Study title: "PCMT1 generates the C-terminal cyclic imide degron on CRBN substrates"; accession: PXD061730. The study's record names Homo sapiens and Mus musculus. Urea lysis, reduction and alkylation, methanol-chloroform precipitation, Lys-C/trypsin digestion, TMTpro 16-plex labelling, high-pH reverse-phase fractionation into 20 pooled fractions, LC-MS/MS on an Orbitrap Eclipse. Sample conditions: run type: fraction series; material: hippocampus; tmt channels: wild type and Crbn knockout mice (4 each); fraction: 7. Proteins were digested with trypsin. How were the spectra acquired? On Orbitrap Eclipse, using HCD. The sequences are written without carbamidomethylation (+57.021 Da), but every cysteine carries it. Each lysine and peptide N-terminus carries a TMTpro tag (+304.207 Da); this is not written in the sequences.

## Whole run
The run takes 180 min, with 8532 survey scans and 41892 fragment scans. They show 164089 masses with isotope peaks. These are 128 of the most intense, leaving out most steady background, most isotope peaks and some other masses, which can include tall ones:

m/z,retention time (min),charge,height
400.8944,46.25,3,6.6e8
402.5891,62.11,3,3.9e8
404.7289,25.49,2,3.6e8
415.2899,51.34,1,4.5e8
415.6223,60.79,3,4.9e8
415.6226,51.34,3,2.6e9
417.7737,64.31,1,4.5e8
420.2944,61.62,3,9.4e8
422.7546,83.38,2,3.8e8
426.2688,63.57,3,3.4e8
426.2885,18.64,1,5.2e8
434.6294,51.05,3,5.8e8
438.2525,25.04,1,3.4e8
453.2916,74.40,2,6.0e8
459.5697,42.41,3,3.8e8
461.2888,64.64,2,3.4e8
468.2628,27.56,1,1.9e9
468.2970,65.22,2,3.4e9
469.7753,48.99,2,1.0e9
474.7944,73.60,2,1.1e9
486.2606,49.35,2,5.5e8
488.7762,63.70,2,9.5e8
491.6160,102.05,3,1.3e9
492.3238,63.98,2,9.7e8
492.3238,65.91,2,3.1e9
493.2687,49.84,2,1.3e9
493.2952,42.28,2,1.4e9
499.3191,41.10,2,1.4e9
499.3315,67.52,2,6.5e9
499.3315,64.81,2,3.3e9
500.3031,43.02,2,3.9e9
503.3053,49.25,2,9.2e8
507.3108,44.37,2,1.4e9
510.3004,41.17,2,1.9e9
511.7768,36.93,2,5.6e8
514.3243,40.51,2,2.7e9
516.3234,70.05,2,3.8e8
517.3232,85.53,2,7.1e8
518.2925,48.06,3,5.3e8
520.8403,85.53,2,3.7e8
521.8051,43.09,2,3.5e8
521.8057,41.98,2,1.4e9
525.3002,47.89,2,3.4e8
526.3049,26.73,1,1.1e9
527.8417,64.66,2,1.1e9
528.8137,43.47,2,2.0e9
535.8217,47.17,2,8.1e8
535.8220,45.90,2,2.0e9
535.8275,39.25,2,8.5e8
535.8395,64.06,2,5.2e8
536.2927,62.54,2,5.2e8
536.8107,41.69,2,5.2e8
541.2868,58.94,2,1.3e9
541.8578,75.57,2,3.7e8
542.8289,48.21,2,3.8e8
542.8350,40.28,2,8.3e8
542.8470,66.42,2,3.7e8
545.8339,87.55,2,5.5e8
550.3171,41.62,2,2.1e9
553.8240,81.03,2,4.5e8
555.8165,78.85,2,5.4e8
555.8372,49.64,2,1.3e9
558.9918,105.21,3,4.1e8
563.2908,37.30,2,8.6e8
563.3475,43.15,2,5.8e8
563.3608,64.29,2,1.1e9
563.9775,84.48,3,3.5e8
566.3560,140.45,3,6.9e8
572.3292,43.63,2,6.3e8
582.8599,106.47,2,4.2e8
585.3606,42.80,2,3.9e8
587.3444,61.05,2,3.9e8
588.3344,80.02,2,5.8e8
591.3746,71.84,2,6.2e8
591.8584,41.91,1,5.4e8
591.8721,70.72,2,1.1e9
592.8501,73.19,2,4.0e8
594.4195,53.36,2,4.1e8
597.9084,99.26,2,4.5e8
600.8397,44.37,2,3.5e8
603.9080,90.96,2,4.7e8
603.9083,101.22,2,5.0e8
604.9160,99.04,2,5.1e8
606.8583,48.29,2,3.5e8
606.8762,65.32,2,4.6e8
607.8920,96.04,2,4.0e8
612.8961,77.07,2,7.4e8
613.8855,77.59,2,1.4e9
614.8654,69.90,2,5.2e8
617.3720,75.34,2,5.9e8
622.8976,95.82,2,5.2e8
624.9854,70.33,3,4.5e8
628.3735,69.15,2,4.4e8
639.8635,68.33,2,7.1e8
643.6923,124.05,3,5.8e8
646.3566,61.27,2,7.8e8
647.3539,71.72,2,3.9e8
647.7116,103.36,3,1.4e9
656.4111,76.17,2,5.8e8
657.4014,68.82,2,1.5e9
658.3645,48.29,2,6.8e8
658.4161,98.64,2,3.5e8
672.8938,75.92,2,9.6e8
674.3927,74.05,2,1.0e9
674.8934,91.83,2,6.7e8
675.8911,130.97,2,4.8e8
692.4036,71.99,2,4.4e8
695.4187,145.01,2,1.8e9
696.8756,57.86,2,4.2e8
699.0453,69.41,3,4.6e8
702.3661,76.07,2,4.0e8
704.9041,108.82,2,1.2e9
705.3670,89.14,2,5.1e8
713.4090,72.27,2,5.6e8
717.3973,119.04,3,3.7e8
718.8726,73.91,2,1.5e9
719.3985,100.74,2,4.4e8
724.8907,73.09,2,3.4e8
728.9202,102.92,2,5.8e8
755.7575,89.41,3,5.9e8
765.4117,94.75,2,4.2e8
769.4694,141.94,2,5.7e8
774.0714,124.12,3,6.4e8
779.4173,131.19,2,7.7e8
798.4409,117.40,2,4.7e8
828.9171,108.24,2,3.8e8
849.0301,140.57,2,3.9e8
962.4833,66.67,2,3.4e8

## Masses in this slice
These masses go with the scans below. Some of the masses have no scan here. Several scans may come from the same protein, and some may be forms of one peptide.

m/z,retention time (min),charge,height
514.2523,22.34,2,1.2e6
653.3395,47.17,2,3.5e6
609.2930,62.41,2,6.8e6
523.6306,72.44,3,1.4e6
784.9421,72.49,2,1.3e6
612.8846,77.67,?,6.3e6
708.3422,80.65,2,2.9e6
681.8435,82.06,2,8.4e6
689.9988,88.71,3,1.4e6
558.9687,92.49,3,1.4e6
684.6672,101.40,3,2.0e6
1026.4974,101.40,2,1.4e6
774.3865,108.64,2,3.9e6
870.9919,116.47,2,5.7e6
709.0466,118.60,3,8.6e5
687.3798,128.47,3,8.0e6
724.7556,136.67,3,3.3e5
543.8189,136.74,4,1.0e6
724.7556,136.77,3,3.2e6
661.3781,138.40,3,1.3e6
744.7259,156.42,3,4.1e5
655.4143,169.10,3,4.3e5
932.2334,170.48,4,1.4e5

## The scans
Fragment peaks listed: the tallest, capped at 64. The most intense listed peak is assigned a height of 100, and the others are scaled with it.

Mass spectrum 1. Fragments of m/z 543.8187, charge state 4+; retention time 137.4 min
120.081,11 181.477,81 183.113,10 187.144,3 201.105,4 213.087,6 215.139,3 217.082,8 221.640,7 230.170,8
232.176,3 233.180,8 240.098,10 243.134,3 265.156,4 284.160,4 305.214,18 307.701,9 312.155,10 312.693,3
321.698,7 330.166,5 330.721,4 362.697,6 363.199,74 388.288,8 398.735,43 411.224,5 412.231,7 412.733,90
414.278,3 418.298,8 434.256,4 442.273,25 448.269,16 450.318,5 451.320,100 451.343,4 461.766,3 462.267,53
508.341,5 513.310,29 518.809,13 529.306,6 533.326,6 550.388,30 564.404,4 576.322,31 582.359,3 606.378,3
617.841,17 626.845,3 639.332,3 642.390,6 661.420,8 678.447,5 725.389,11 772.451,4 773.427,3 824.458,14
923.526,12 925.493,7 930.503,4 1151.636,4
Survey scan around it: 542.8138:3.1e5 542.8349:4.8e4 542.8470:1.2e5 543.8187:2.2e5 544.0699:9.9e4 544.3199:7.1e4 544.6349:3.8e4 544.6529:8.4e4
Explained peaks: 451.32 (y1), 550.39 (y2), 678.45 (y3), 442.27 (b1), 221.64 (b1 2+), 513.31 (b2), 725.39 (b4), 363.20 (b4 2+), 824.46 (b5), 412.73 (b5 2+), 923.53 (b6), 462.27 (b6 2+), 518.81 (b7 2+), 1151.64 (b8), 576.32 (b8 2+), 626.85 (b9 2+), 661.42 (y3-NH3), 617.84 (b9-H2O 2+), 414.28 (a1), 187.14 (int(TL-CO)), 213.09 (int(PD)), 215.14 (int(TL)), 217.08 (int(DT)), 243.13 (int(LE)), 312.16 (int(PDV)), 330.17 (int(LDT)), 411.22 (int(PDVV)), 639.33 (int(PDVVLD)), 305.21 (intact tag)
Best hit: HAPDVVLDTLEQVK
Chance of being right: 0.99
Also possible: none found

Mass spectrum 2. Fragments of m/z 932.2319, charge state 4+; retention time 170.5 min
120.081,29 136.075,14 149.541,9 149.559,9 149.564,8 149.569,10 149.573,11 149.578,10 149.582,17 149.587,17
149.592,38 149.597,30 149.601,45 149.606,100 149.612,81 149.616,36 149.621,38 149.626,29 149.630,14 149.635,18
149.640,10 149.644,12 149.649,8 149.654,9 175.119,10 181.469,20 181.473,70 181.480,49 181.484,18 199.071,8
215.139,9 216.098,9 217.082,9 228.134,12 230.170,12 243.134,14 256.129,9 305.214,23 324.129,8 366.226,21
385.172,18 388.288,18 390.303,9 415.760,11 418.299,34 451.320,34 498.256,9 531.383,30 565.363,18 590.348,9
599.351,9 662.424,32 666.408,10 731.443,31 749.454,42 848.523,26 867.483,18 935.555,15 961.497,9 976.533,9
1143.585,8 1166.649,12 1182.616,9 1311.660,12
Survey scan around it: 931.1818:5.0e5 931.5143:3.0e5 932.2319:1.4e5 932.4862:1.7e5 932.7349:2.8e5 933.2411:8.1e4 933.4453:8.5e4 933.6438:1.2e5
Explained peaks: 451.32 (y1), 565.36 (y2), 666.41 (y3), 867.48 (y5), 1166.65 (y7), 418.30 (b1), 531.38 (b2), 662.42 (b3), 749.45 (b4), 848.52 (b5), 935.56 (b6), 1182.62 (b8), 1311.66 (b9), 731.44 (b4-H2O), 390.30 (a1), 324.13 (int(GEH)), 305.21 (intact tag)
Best hit: LLMSVSCSELESQLNQLGEHWLSNTNK
Chance of being right: 0.99
Also possible: none found

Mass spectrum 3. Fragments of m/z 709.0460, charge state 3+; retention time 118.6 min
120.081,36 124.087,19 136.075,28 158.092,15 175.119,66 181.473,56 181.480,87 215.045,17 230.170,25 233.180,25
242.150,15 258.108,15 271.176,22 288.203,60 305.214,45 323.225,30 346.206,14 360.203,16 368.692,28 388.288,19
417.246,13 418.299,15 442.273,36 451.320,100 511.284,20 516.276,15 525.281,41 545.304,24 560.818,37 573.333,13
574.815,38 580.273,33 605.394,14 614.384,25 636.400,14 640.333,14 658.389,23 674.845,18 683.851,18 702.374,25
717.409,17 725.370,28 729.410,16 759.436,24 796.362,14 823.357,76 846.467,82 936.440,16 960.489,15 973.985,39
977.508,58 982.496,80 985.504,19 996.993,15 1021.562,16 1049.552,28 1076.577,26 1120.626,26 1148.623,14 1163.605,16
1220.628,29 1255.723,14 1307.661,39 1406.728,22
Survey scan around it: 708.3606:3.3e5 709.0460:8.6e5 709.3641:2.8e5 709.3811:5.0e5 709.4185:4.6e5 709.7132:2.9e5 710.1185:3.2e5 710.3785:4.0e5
Explained peaks: 175.12 (y1), 288.20 (y2), 417.25 (y3), 545.30 (y4), 658.39 (y5), 759.44 (y6), 846.47 (y7), 977.51 (y8), 1076.58 (y9), 1163.61 (y10), 1220.63 (y11), 1307.66 (y12), 1406.73 (y13), 360.20 (b3 2+), 1049.55 (b7), 525.28 (b7 2+), 1148.62 (b8), 574.82 (b8 2+), 640.33 (b9 2+), 683.85 (b10 2+), 158.09 (y1-NH3), 271.18 (y2-NH3), 960.49 (y8-NH3), 573.33 (b2-NH3), 702.37 (b3-NH3), 516.28 (b7-H2O 2+), 674.85 (b10-H2O 2+), 725.37 (b11-H2O 2+), 1021.56 (a7), 1120.63 (a8), 242.15 (int(LQ)), 258.11 (int(QE)), 305.21 (intact tag)
Best hit: REEVSGSVMSTLQELR
Chance of being right: 0.99
Also possible: none found

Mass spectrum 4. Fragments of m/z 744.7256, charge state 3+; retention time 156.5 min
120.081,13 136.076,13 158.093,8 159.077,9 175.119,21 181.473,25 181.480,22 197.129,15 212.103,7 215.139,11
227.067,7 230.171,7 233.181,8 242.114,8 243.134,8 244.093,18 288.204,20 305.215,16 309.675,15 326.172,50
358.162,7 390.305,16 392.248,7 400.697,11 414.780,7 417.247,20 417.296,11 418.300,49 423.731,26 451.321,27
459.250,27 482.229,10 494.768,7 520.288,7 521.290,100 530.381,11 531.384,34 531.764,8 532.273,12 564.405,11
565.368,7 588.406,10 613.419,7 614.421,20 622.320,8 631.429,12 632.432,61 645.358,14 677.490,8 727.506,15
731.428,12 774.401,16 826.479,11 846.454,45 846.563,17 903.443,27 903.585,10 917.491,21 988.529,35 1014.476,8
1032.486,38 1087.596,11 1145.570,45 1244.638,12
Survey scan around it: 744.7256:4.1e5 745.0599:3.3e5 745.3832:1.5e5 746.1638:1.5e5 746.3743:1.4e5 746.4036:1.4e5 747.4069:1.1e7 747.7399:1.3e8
Explained peaks: 175.12 (y1), 288.20 (y2), 417.25 (y3), 532.27 (y4), 645.36 (y5), 774.40 (y6), 903.44 (y7), 1032.49 (y8), 1145.57 (y9), 1244.64 (y10), 392.25 (b1), 521.29 (b2), 731.43 (b4), 846.45 (b5), 917.49 (b6), 988.53 (b7), 1087.60 (b8), 158.09 (y1-NH3), 1014.48 (y8-H2O), 215.14 (int(IE-CO)), 243.13 (int(IE)), 326.17 (int(PLD)), 358.16 (int(ELD)), 305.22 (intact tag)
Best hit: SEPLDAAVIEEELDELR
Chance of being right: 0.99
Also possible: none found

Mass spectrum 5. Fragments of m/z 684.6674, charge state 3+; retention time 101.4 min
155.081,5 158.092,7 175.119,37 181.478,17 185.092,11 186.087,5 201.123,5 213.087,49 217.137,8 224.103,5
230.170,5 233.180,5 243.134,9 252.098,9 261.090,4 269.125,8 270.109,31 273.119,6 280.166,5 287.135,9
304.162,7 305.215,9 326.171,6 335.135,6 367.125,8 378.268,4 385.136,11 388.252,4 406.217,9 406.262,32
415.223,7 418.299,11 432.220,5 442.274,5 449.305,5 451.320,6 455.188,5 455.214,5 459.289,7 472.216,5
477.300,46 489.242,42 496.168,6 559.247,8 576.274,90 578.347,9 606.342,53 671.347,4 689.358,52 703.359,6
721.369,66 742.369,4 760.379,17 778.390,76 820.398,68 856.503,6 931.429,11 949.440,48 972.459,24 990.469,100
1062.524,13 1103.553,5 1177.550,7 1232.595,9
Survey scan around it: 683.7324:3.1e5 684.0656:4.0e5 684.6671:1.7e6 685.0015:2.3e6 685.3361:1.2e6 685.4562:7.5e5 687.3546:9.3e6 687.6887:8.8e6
Explained peaks: 175.12 (y1), 304.16 (y2), 432.22 (y3), 489.24 (y4), 576.27 (y5), 689.36 (y6), 820.40 (y7), 949.44 (y8), 1062.52 (y9), 1177.55 (y10), 406.26 (b1), 477.30 (b2), 606.34 (b3), 721.37 (b4), 778.39 (b5), 990.47 (b7), 1103.55 (b8), 1232.60 (b9), 158.09 (y1-NH3), 287.14 (y2-NH3), 472.22 (y4-NH3), 559.25 (y5-NH3), 671.35 (y6-H2O), 931.43 (y8-H2O), 459.29 (b2-H2O), 703.36 (b4-H2O), 760.38 (b5-H2O), 972.46 (b7-H2O), 378.27 (a1), 449.31 (a2), 578.35 (a3), 155.08 (int(GP)), 185.09 (int(PD-CO)), 186.09 (int(GQ)), 201.12 (int(LS)), 213.09 (int(PD)), 243.13 (int(LE)), 261.09 (int(EM)), 270.11 (int(DGP)), 273.12 (int(SGQ)), 326.17 (int(PDL)), 385.14 (int(DGPD)), 455.21 (int(PDLE)), 305.22 (intact tag)
Best hit: TAEDGPDLEMLSGQER
Chance of being right: 0.99
Also possible: none found

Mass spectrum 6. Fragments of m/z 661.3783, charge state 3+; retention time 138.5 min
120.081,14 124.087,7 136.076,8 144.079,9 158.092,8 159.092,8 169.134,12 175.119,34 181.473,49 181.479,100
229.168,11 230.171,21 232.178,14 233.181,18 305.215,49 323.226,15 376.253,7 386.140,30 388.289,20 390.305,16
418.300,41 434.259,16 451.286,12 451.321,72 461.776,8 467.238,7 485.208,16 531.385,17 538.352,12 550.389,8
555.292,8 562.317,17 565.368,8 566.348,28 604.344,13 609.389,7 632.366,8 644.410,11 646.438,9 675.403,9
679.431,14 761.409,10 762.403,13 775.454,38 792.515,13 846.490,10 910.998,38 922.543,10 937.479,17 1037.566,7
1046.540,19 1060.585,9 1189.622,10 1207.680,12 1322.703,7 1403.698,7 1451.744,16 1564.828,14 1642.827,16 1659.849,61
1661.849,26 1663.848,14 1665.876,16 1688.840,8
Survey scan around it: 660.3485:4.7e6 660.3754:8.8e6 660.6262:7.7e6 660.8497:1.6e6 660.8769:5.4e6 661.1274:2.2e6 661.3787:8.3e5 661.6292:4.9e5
Explained peaks: 175.12 (y1), 922.54 (y4), 461.78 (y4 2+), 1037.57 (y5), 1207.68 (y7), 604.34 (y7 2+), 1322.70 (y8), 1451.74 (y9), 1564.83 (y10), 418.30 (b1), 531.39 (b2), 775.45 (b4), 846.49 (b5), 1060.59 (b7), 1189.62 (b8), 158.09 (y1-NH3), 390.31 (a1), 159.09 (Imm-W), 305.22 (intact tag)
Best hit: ILEDAVDEWKR
Chance of being right: 0.99
Also possible: none found

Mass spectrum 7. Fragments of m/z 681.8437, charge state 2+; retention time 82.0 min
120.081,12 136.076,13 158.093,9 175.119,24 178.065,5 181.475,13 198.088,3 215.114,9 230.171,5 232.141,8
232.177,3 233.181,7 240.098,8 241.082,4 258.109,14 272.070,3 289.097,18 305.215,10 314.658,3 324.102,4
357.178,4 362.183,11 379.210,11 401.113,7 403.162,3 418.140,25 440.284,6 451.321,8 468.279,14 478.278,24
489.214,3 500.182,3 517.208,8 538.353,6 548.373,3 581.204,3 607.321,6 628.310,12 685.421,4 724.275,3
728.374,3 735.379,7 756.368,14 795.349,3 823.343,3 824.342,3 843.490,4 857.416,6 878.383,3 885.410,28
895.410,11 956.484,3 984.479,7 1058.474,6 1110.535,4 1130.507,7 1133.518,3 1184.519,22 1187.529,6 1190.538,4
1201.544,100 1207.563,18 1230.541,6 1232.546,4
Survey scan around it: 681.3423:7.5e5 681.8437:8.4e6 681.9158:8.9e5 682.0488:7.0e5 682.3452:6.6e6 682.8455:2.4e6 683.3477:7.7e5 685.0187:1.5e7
Explained peaks: 175.12 (y1), 232.14 (y2), 379.21 (y3), 478.28 (y4), 607.32 (y5), 735.38 (y6), 895.41 (y7), 468.28 (b1), 628.31 (b2), 756.37 (b3), 885.41 (b4), 984.48 (b5), 158.09 (y1-NH3), 215.11 (y2-NH3), 362.18 (y3-NH3), 878.38 (y7-NH3), 440.28 (a1), 728.37 (a3), 857.42 (a4), 956.48 (a5), 357.18 (int(QEV)), 418.14 (int(CQE)), 517.21 (int(CQEV)), 120.08 (Imm-F), 136.08 (Imm-Y), 305.22 (intact tag)
Best hit: YCQEVFGR
Chance of being right: 0.99
Also possible: none found

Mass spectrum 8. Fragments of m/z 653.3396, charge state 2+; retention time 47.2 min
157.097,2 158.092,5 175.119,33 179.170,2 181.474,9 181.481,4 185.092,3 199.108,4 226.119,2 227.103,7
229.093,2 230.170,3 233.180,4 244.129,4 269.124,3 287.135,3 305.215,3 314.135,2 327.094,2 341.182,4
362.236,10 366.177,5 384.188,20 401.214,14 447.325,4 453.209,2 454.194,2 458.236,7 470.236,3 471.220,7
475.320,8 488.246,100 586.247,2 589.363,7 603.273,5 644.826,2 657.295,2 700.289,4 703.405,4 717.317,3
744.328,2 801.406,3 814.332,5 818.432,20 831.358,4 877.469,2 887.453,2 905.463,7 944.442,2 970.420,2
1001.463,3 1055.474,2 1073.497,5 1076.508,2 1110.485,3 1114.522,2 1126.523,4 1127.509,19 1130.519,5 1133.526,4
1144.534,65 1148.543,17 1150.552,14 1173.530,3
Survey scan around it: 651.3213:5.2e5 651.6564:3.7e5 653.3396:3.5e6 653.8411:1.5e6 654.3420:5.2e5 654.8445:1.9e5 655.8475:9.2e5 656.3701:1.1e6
Explained peaks: 175.12 (y1), 401.21 (y3), 488.25 (y4), 603.27 (y5), 717.32 (y6), 831.36 (y7), 944.44 (y8), 362.24 (b1), 475.32 (b2), 589.36 (b3), 703.41 (b4), 818.43 (b5), 905.46 (b6), 158.09 (y1-NH3), 287.14 (y2-NH3), 384.19 (y3-NH3), 470.24 (y4-H2O), 471.22 (y4-NH3), 586.25 (y5-NH3), 700.29 (y6-NH3), 814.33 (y7-NH3), 801.41 (b5-NH3), 887.45 (b6-H2O), 447.33 (a2), 877.47 (a6), 644.83 (prec-NH3 2+), 157.10 (int(SP-CO)), 185.09 (int(SP)), 199.11 (int(PE-CO)), 227.10 (int(PE)), 229.09 (int(NN)), 314.14 (int(SPE)), 305.22 (intact tag)
Best hit: GLNNDSPER
Chance of being right: 0.99
Also possible: none found

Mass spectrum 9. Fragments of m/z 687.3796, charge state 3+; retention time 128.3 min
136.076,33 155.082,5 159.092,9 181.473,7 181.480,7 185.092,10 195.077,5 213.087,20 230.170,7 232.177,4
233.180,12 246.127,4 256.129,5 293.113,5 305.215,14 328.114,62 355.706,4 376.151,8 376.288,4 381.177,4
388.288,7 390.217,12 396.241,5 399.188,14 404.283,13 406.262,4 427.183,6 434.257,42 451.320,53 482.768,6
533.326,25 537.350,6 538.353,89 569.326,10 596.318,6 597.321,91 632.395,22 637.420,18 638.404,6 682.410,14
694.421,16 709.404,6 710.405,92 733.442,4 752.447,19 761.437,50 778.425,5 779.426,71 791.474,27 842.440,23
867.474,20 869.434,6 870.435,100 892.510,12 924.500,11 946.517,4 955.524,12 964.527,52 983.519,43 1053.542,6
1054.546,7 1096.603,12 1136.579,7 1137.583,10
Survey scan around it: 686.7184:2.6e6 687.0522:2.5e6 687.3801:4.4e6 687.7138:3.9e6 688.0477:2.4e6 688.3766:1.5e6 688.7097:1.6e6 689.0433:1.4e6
Explained peaks: 451.32 (y1), 538.35 (y2), 637.42 (y3), 752.45 (y4), 867.47 (y5), 964.53 (y6), 482.77 (y6 2+), 434.26 (b1), 597.32 (b2), 710.41 (b3), 870.44 (b4), 983.52 (b5), 1096.60 (b6), 946.52 (y6-H2O), 406.26 (a1), 569.33 (a2), 682.41 (a3), 842.44 (a4), 955.52 (a5), 185.09 (int(PD-CO)), 213.09 (int(PD)), 328.11 (int(PDD)), 427.18 (int(PDDV)), 136.08 (Imm-Y), 305.22 (intact tag)
Best hit: EYICLLPDDVSK
Chance of being right: 0.99
Also possible: none found
Probable second peptide in the scan: VEVEYETLPGWK (3+), giving 533.33 (b2), 632.40 (b3), 694.42 (y3), 761.44 (b4), 791.47 (y4), 924.50 (b5), 1053.54 (b6)

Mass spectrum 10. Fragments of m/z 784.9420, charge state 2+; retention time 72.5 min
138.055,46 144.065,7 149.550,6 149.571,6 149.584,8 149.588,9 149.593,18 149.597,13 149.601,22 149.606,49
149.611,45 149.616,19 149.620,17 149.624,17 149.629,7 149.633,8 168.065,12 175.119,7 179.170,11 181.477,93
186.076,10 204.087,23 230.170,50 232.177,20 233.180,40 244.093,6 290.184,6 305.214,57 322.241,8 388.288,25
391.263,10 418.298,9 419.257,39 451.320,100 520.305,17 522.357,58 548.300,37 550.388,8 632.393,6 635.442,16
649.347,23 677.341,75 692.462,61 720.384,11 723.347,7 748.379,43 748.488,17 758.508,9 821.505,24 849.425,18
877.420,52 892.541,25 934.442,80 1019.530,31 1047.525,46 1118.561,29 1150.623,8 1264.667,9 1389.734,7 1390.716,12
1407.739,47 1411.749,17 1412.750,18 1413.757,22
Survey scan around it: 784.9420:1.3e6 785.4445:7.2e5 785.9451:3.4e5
Explained peaks: 451.32 (y1), 522.36 (y2), 635.44 (y3), 692.46 (y4), 821.51 (y5), 892.54 (y6), 1150.62 (y8), 419.26 (b1), 548.30 (b2), 677.34 (b3), 748.38 (b4), 877.42 (b5), 934.44 (b6), 1047.53 (b7), 1118.56 (b8), 391.26 (a1), 520.31 (a2), 649.35 (a3), 720.38 (a4), 849.43 (a5), 1019.53 (a7), 305.21 (intact tag)
Best hit: NEEAEGLAK
Chance of being right: 0.99
Also possible: none found

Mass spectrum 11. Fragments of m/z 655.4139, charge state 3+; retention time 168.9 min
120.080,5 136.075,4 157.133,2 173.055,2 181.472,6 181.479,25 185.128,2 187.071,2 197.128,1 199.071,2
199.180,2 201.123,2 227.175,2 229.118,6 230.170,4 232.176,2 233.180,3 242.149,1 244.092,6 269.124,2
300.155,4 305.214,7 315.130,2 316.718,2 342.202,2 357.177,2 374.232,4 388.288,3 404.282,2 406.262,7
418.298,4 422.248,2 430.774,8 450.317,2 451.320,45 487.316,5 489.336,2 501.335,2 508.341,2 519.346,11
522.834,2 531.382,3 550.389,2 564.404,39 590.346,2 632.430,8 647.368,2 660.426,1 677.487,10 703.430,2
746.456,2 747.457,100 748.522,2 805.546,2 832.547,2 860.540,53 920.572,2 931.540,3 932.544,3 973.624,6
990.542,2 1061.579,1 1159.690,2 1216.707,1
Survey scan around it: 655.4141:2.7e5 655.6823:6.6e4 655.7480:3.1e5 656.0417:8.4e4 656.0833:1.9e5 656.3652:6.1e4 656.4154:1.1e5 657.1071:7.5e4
Explained peaks: 451.32 (y1), 564.40 (y2), 677.49 (y3), 748.52 (y4), 805.55 (y5), 920.57 (y6), 406.26 (b1), 519.35 (b2), 632.43 (b3), 747.46 (b4), 860.54 (b5), 973.62 (b6), 1159.69 (b8), 1216.71 (b9), 501.34 (b2-H2O), 832.55 (a5), 157.13 (int(LA-CO)), 173.06 (int(DG)), 185.13 (int(LA)), 187.07 (int(AD)), 199.18 (int(LL-CO)), 201.12 (int(LD-CO)), 227.18 (int(LL)), 229.12 (int(LD)), 242.15 (int(GAI)), 244.09 (int(ADG)), 300.16 (int(LAD)), 315.13 (int(ADGA)), 342.20 (int(LLD)), 357.18 (int(LADG)), 305.21 (intact tag)
Best hit: TLLDILADGAILK
Chance of being right: 0.99
Also possible: none found

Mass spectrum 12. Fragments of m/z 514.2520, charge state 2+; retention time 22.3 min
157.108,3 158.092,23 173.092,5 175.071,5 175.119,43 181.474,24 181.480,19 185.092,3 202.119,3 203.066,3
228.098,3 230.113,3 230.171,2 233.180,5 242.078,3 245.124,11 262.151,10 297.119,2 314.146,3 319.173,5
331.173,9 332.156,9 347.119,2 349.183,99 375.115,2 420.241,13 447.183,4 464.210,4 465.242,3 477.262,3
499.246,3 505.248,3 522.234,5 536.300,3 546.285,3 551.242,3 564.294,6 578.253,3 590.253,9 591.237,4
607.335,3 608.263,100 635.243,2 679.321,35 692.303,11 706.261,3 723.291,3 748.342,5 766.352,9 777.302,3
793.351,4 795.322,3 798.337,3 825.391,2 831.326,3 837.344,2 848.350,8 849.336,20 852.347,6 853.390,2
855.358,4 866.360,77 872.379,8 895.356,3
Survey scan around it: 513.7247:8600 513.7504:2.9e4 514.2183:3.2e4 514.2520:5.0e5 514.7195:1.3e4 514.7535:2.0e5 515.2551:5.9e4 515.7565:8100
Explained peaks: 175.12 (y1), 262.15 (y2), 349.18 (y3), 464.21 (y4), 551.24 (y5), 608.26 (y6), 420.24 (b1), 477.26 (b2), 564.29 (b3), 679.32 (b4), 766.35 (b5), 853.39 (b6), 157.11 (y1-H2O), 158.09 (y1-NH3), 245.12 (y2-NH3), 331.17 (y3-H2O), 332.16 (y3-NH3), 447.18 (y4-NH3), 590.25 (y6-H2O), 591.24 (y6-NH3), 546.29 (b3-H2O), 748.34 (b5-H2O), 536.30 (a3), 825.39 (a6), 505.25 (prec-H2O 2+), 175.07 (int(SS)), 203.07 (int(SD)), 347.12 (int(GSDS))
Best hit: DGSDSSR
Chance of being right: 0.99
Also possible: none found

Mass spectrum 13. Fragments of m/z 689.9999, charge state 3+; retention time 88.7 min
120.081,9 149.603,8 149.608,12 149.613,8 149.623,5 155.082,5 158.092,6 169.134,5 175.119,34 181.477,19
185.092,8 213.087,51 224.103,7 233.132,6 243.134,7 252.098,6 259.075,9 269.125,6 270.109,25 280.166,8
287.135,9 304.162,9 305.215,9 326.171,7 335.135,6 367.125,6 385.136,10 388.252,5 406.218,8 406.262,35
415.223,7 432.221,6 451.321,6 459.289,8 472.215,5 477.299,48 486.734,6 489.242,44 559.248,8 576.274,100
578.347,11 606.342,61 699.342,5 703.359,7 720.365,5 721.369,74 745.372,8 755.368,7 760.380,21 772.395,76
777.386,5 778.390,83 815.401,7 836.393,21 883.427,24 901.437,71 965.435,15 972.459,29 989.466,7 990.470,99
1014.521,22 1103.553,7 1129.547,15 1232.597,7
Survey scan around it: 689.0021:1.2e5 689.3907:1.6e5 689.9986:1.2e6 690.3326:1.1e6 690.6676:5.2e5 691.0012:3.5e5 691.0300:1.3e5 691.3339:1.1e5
Compared with scan 5, this peptide measures about 16.00 Da heavier. Shared peaks include that scan's b7, b8, b9, y1, y2, y3, y4 and y5. Shifted by that mass: scan 5's y7 to 836.39, y8 to 965.44.
Explained peaks: 175.12 (y1), 304.16 (y2), 432.22 (y3), 489.24 (y4), 576.27 (y5), 836.39 (y7), 965.44 (y8), 406.26 (b1), 477.30 (b2), 606.34 (b3), 721.37 (b4), 778.39 (b5), 990.47 (b7), 1103.55 (b8), 1232.60 (b9), 158.09 (y1-NH3), 287.14 (y2-NH3), 472.22 (y4-NH3), 559.25 (y5-NH3), 772.40 (y7-CH4SO), 901.44 (y8-CH4SO), 1014.52 (y9-CH4SO), 1129.55 (y10-CH4SO), 459.29 (b2-H2O), 703.36 (b4-H2O), 760.38 (b5-H2O), 972.46 (b7-H2O), 578.35 (a3), 155.08 (int(GP)), 185.09 (int(PD-CO)), 213.09 (int(PD)), 243.13 (int(LE)), 270.11 (int(DGP)), 326.17 (int(PDL)), 385.14 (int(DGPD)), 305.22 (intact tag)
Best hit: TAEDGPDLEM[Oxidation]LSGQER
Chance of being right: 0.99
Also possible: none found

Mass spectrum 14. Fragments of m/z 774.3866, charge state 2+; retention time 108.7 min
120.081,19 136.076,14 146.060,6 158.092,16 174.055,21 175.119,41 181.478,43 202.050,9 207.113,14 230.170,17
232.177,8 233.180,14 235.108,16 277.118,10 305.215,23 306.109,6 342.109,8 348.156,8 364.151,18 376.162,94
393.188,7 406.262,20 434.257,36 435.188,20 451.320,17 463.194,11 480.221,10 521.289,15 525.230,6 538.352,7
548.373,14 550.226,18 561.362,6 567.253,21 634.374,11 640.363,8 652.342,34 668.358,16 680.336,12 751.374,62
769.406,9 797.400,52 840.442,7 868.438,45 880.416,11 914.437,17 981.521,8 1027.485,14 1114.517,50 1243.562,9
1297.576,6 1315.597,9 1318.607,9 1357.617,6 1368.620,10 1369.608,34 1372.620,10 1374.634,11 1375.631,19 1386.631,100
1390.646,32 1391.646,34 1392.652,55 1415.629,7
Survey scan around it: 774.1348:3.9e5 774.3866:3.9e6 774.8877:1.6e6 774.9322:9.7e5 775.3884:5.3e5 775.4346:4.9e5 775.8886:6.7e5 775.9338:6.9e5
Explained peaks: 175.12 (y1), 393.19 (y2), 480.22 (y3), 567.25 (y4), 680.34 (y5), 751.37 (y6), 880.42 (y7), 1027.49 (y8), 1114.52 (y9), 434.26 (b1), 521.29 (b2), 668.36 (b3), 797.40 (b4), 868.44 (b5), 981.52 (b6), 158.09 (y1-NH3), 376.16 (y2-NH3), 463.19 (y3-NH3), 550.23 (y4-NH3), 406.26 (a1), 640.36 (a3), 769.41 (a4), 840.44 (a5), 207.11 (int(SF-CO)), 235.11 (int(SF)), 277.12 (int(FE)), 306.11 (int(SW[Dioxidation])), 348.16 (int(FEA)), 364.15 (int(SFE)), 435.19 (int(SFEA)), 120.08 (Imm-F), 305.22 (intact tag)
Best hit: ESFEAISSW[Dioxidation]R
Chance of being right: 0.90
Also possible: none found

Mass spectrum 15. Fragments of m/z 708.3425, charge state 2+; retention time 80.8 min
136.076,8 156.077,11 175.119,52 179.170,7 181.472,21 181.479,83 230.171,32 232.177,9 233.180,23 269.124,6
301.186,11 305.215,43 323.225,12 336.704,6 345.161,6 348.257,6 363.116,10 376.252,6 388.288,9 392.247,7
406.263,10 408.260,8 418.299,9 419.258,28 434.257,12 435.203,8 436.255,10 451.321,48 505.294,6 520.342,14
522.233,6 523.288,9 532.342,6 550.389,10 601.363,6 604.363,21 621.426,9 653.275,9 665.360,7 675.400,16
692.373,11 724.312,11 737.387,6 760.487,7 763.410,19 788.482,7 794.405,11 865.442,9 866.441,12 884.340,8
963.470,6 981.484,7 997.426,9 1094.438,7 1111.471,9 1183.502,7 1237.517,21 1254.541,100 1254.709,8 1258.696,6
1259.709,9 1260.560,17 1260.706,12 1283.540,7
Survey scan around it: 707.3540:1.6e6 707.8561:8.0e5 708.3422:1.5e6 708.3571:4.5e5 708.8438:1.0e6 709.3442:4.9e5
Explained peaks: 175.12 (y1), 435.20 (y3), 522.23 (y4), 653.28 (y5), 724.31 (y6), 884.34 (y7), 997.43 (y8), 419.26 (b1), 532.34 (b2), 692.37 (b3), 763.41 (b4), 981.48 (b6), 963.47 (b6-H2O), 305.22 (intact tag)
Best hit: NICAMSMER
Chance of being right: 0.99
Also possible: none found

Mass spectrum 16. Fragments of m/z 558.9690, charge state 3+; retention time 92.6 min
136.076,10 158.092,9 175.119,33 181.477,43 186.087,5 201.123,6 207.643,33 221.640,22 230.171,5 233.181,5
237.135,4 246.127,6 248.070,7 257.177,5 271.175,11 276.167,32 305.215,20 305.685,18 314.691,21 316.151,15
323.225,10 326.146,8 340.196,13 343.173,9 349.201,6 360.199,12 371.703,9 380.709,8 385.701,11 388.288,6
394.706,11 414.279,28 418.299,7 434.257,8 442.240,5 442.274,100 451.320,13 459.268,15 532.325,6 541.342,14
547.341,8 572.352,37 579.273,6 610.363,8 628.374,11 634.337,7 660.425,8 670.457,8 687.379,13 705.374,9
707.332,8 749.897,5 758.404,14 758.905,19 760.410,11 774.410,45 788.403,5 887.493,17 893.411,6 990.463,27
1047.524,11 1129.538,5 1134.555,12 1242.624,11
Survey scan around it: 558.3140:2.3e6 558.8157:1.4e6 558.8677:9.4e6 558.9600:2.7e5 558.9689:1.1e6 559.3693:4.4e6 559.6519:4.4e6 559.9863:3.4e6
Explained peaks: 175.12 (y1), 360.20 (y3), 459.27 (y4), 572.35 (y5), 687.38 (y6), 774.41 (y7), 887.49 (y8), 1047.52 (y9), 1134.56 (y10), 442.27 (b1), 221.64 (b1 2+), 541.34 (b2), 271.18 (b2 2+), 628.37 (b3), 314.69 (b3 2+), 788.40 (b4), 394.71 (b4 2+), 158.09 (y1-NH3), 343.17 (y3-NH3), 442.24 (y4-NH3), 610.36 (b3-H2O), 305.69 (b3-H2O 2+), 385.70 (b4-H2O 2+), 414.28 (a1), 760.41 (a4), 186.09 (int(GQ)), 201.12 (int(LS)), 248.07 (int(SC)), 316.15 (int(LSD)), 305.22 (intact tag)
Best hit: HVSCLSDLVGQR
Chance of being right: 0.99
Also possible: none found

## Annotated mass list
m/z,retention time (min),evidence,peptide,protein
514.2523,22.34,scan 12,DGSDSSR,Syne1
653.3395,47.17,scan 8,GLNNDSPER,Srgap1
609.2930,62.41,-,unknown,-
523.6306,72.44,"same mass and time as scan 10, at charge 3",NEEAEGLAK,Rab23
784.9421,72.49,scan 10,NEEAEGLAK,Rab23
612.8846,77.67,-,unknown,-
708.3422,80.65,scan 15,NICAMSMER,Syne1 (or a close relative)
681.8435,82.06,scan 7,YCQEVFGR,Syne1 (or a close relative)
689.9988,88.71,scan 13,TAEDGPDLEM[Oxidation]LSGQER,Fkbp8
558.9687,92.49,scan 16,HVSCLSDLVGQR,Syne1
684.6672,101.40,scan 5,TAEDGPDLEMLSGQER,Fkbp8
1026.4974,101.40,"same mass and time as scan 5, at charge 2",TAEDGPDLEMLSGQER,Fkbp8
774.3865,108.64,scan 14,ESFEAISSW[Dioxidation]R,Rab23
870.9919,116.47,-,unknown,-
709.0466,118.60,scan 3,REEVSGSVMSTLQELR,Syne1
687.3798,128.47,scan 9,EYICLLPDDVSK,Syne1
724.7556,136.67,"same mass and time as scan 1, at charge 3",HAPDVVLDTLEQVK,Srgap1
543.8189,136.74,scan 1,HAPDVVLDTLEQVK,Srgap1
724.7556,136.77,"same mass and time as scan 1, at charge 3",HAPDVVLDTLEQVK,Srgap1
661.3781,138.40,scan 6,ILEDAVDEWKR,Syne1
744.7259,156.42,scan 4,SEPLDAAVIEEELDELR,Syne1
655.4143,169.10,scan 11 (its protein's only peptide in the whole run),TLLDILADGAILK,Exd2 (rests on one peptide)
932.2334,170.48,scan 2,LLMSVSCSELESQLNQLGEHWLSNTNK,Syne1

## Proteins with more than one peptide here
- Scans 1 and 8: 2 peptides of SLIT-ROBO Rho GTPase-activating protein 1 (Srgap1, Q91Z69). These scans cover residues 878-886 and 961-974 of its 1062 residues.
- Scans 2, 3, 4, 6, 7, 9, 12, 15 and 16: 9 peptides of Nesprin-1 (Syne1, Q6ZWR6). These scans cover residues 4431-4442, 4478-4489, 5203-5213, 6759-6785, 7096-7111, 7985-7993, 8180-8196, 8198-8205 and 8724-8730 of its 8799 residues. 2 of the peptides could also come from a close relative.
- Scans 10 and 14: 2 peptides of Ras-related protein Rab-23 (Rab23, Q9D4I9). These scans cover residues 95-104 and 133-141 of its 237 residues.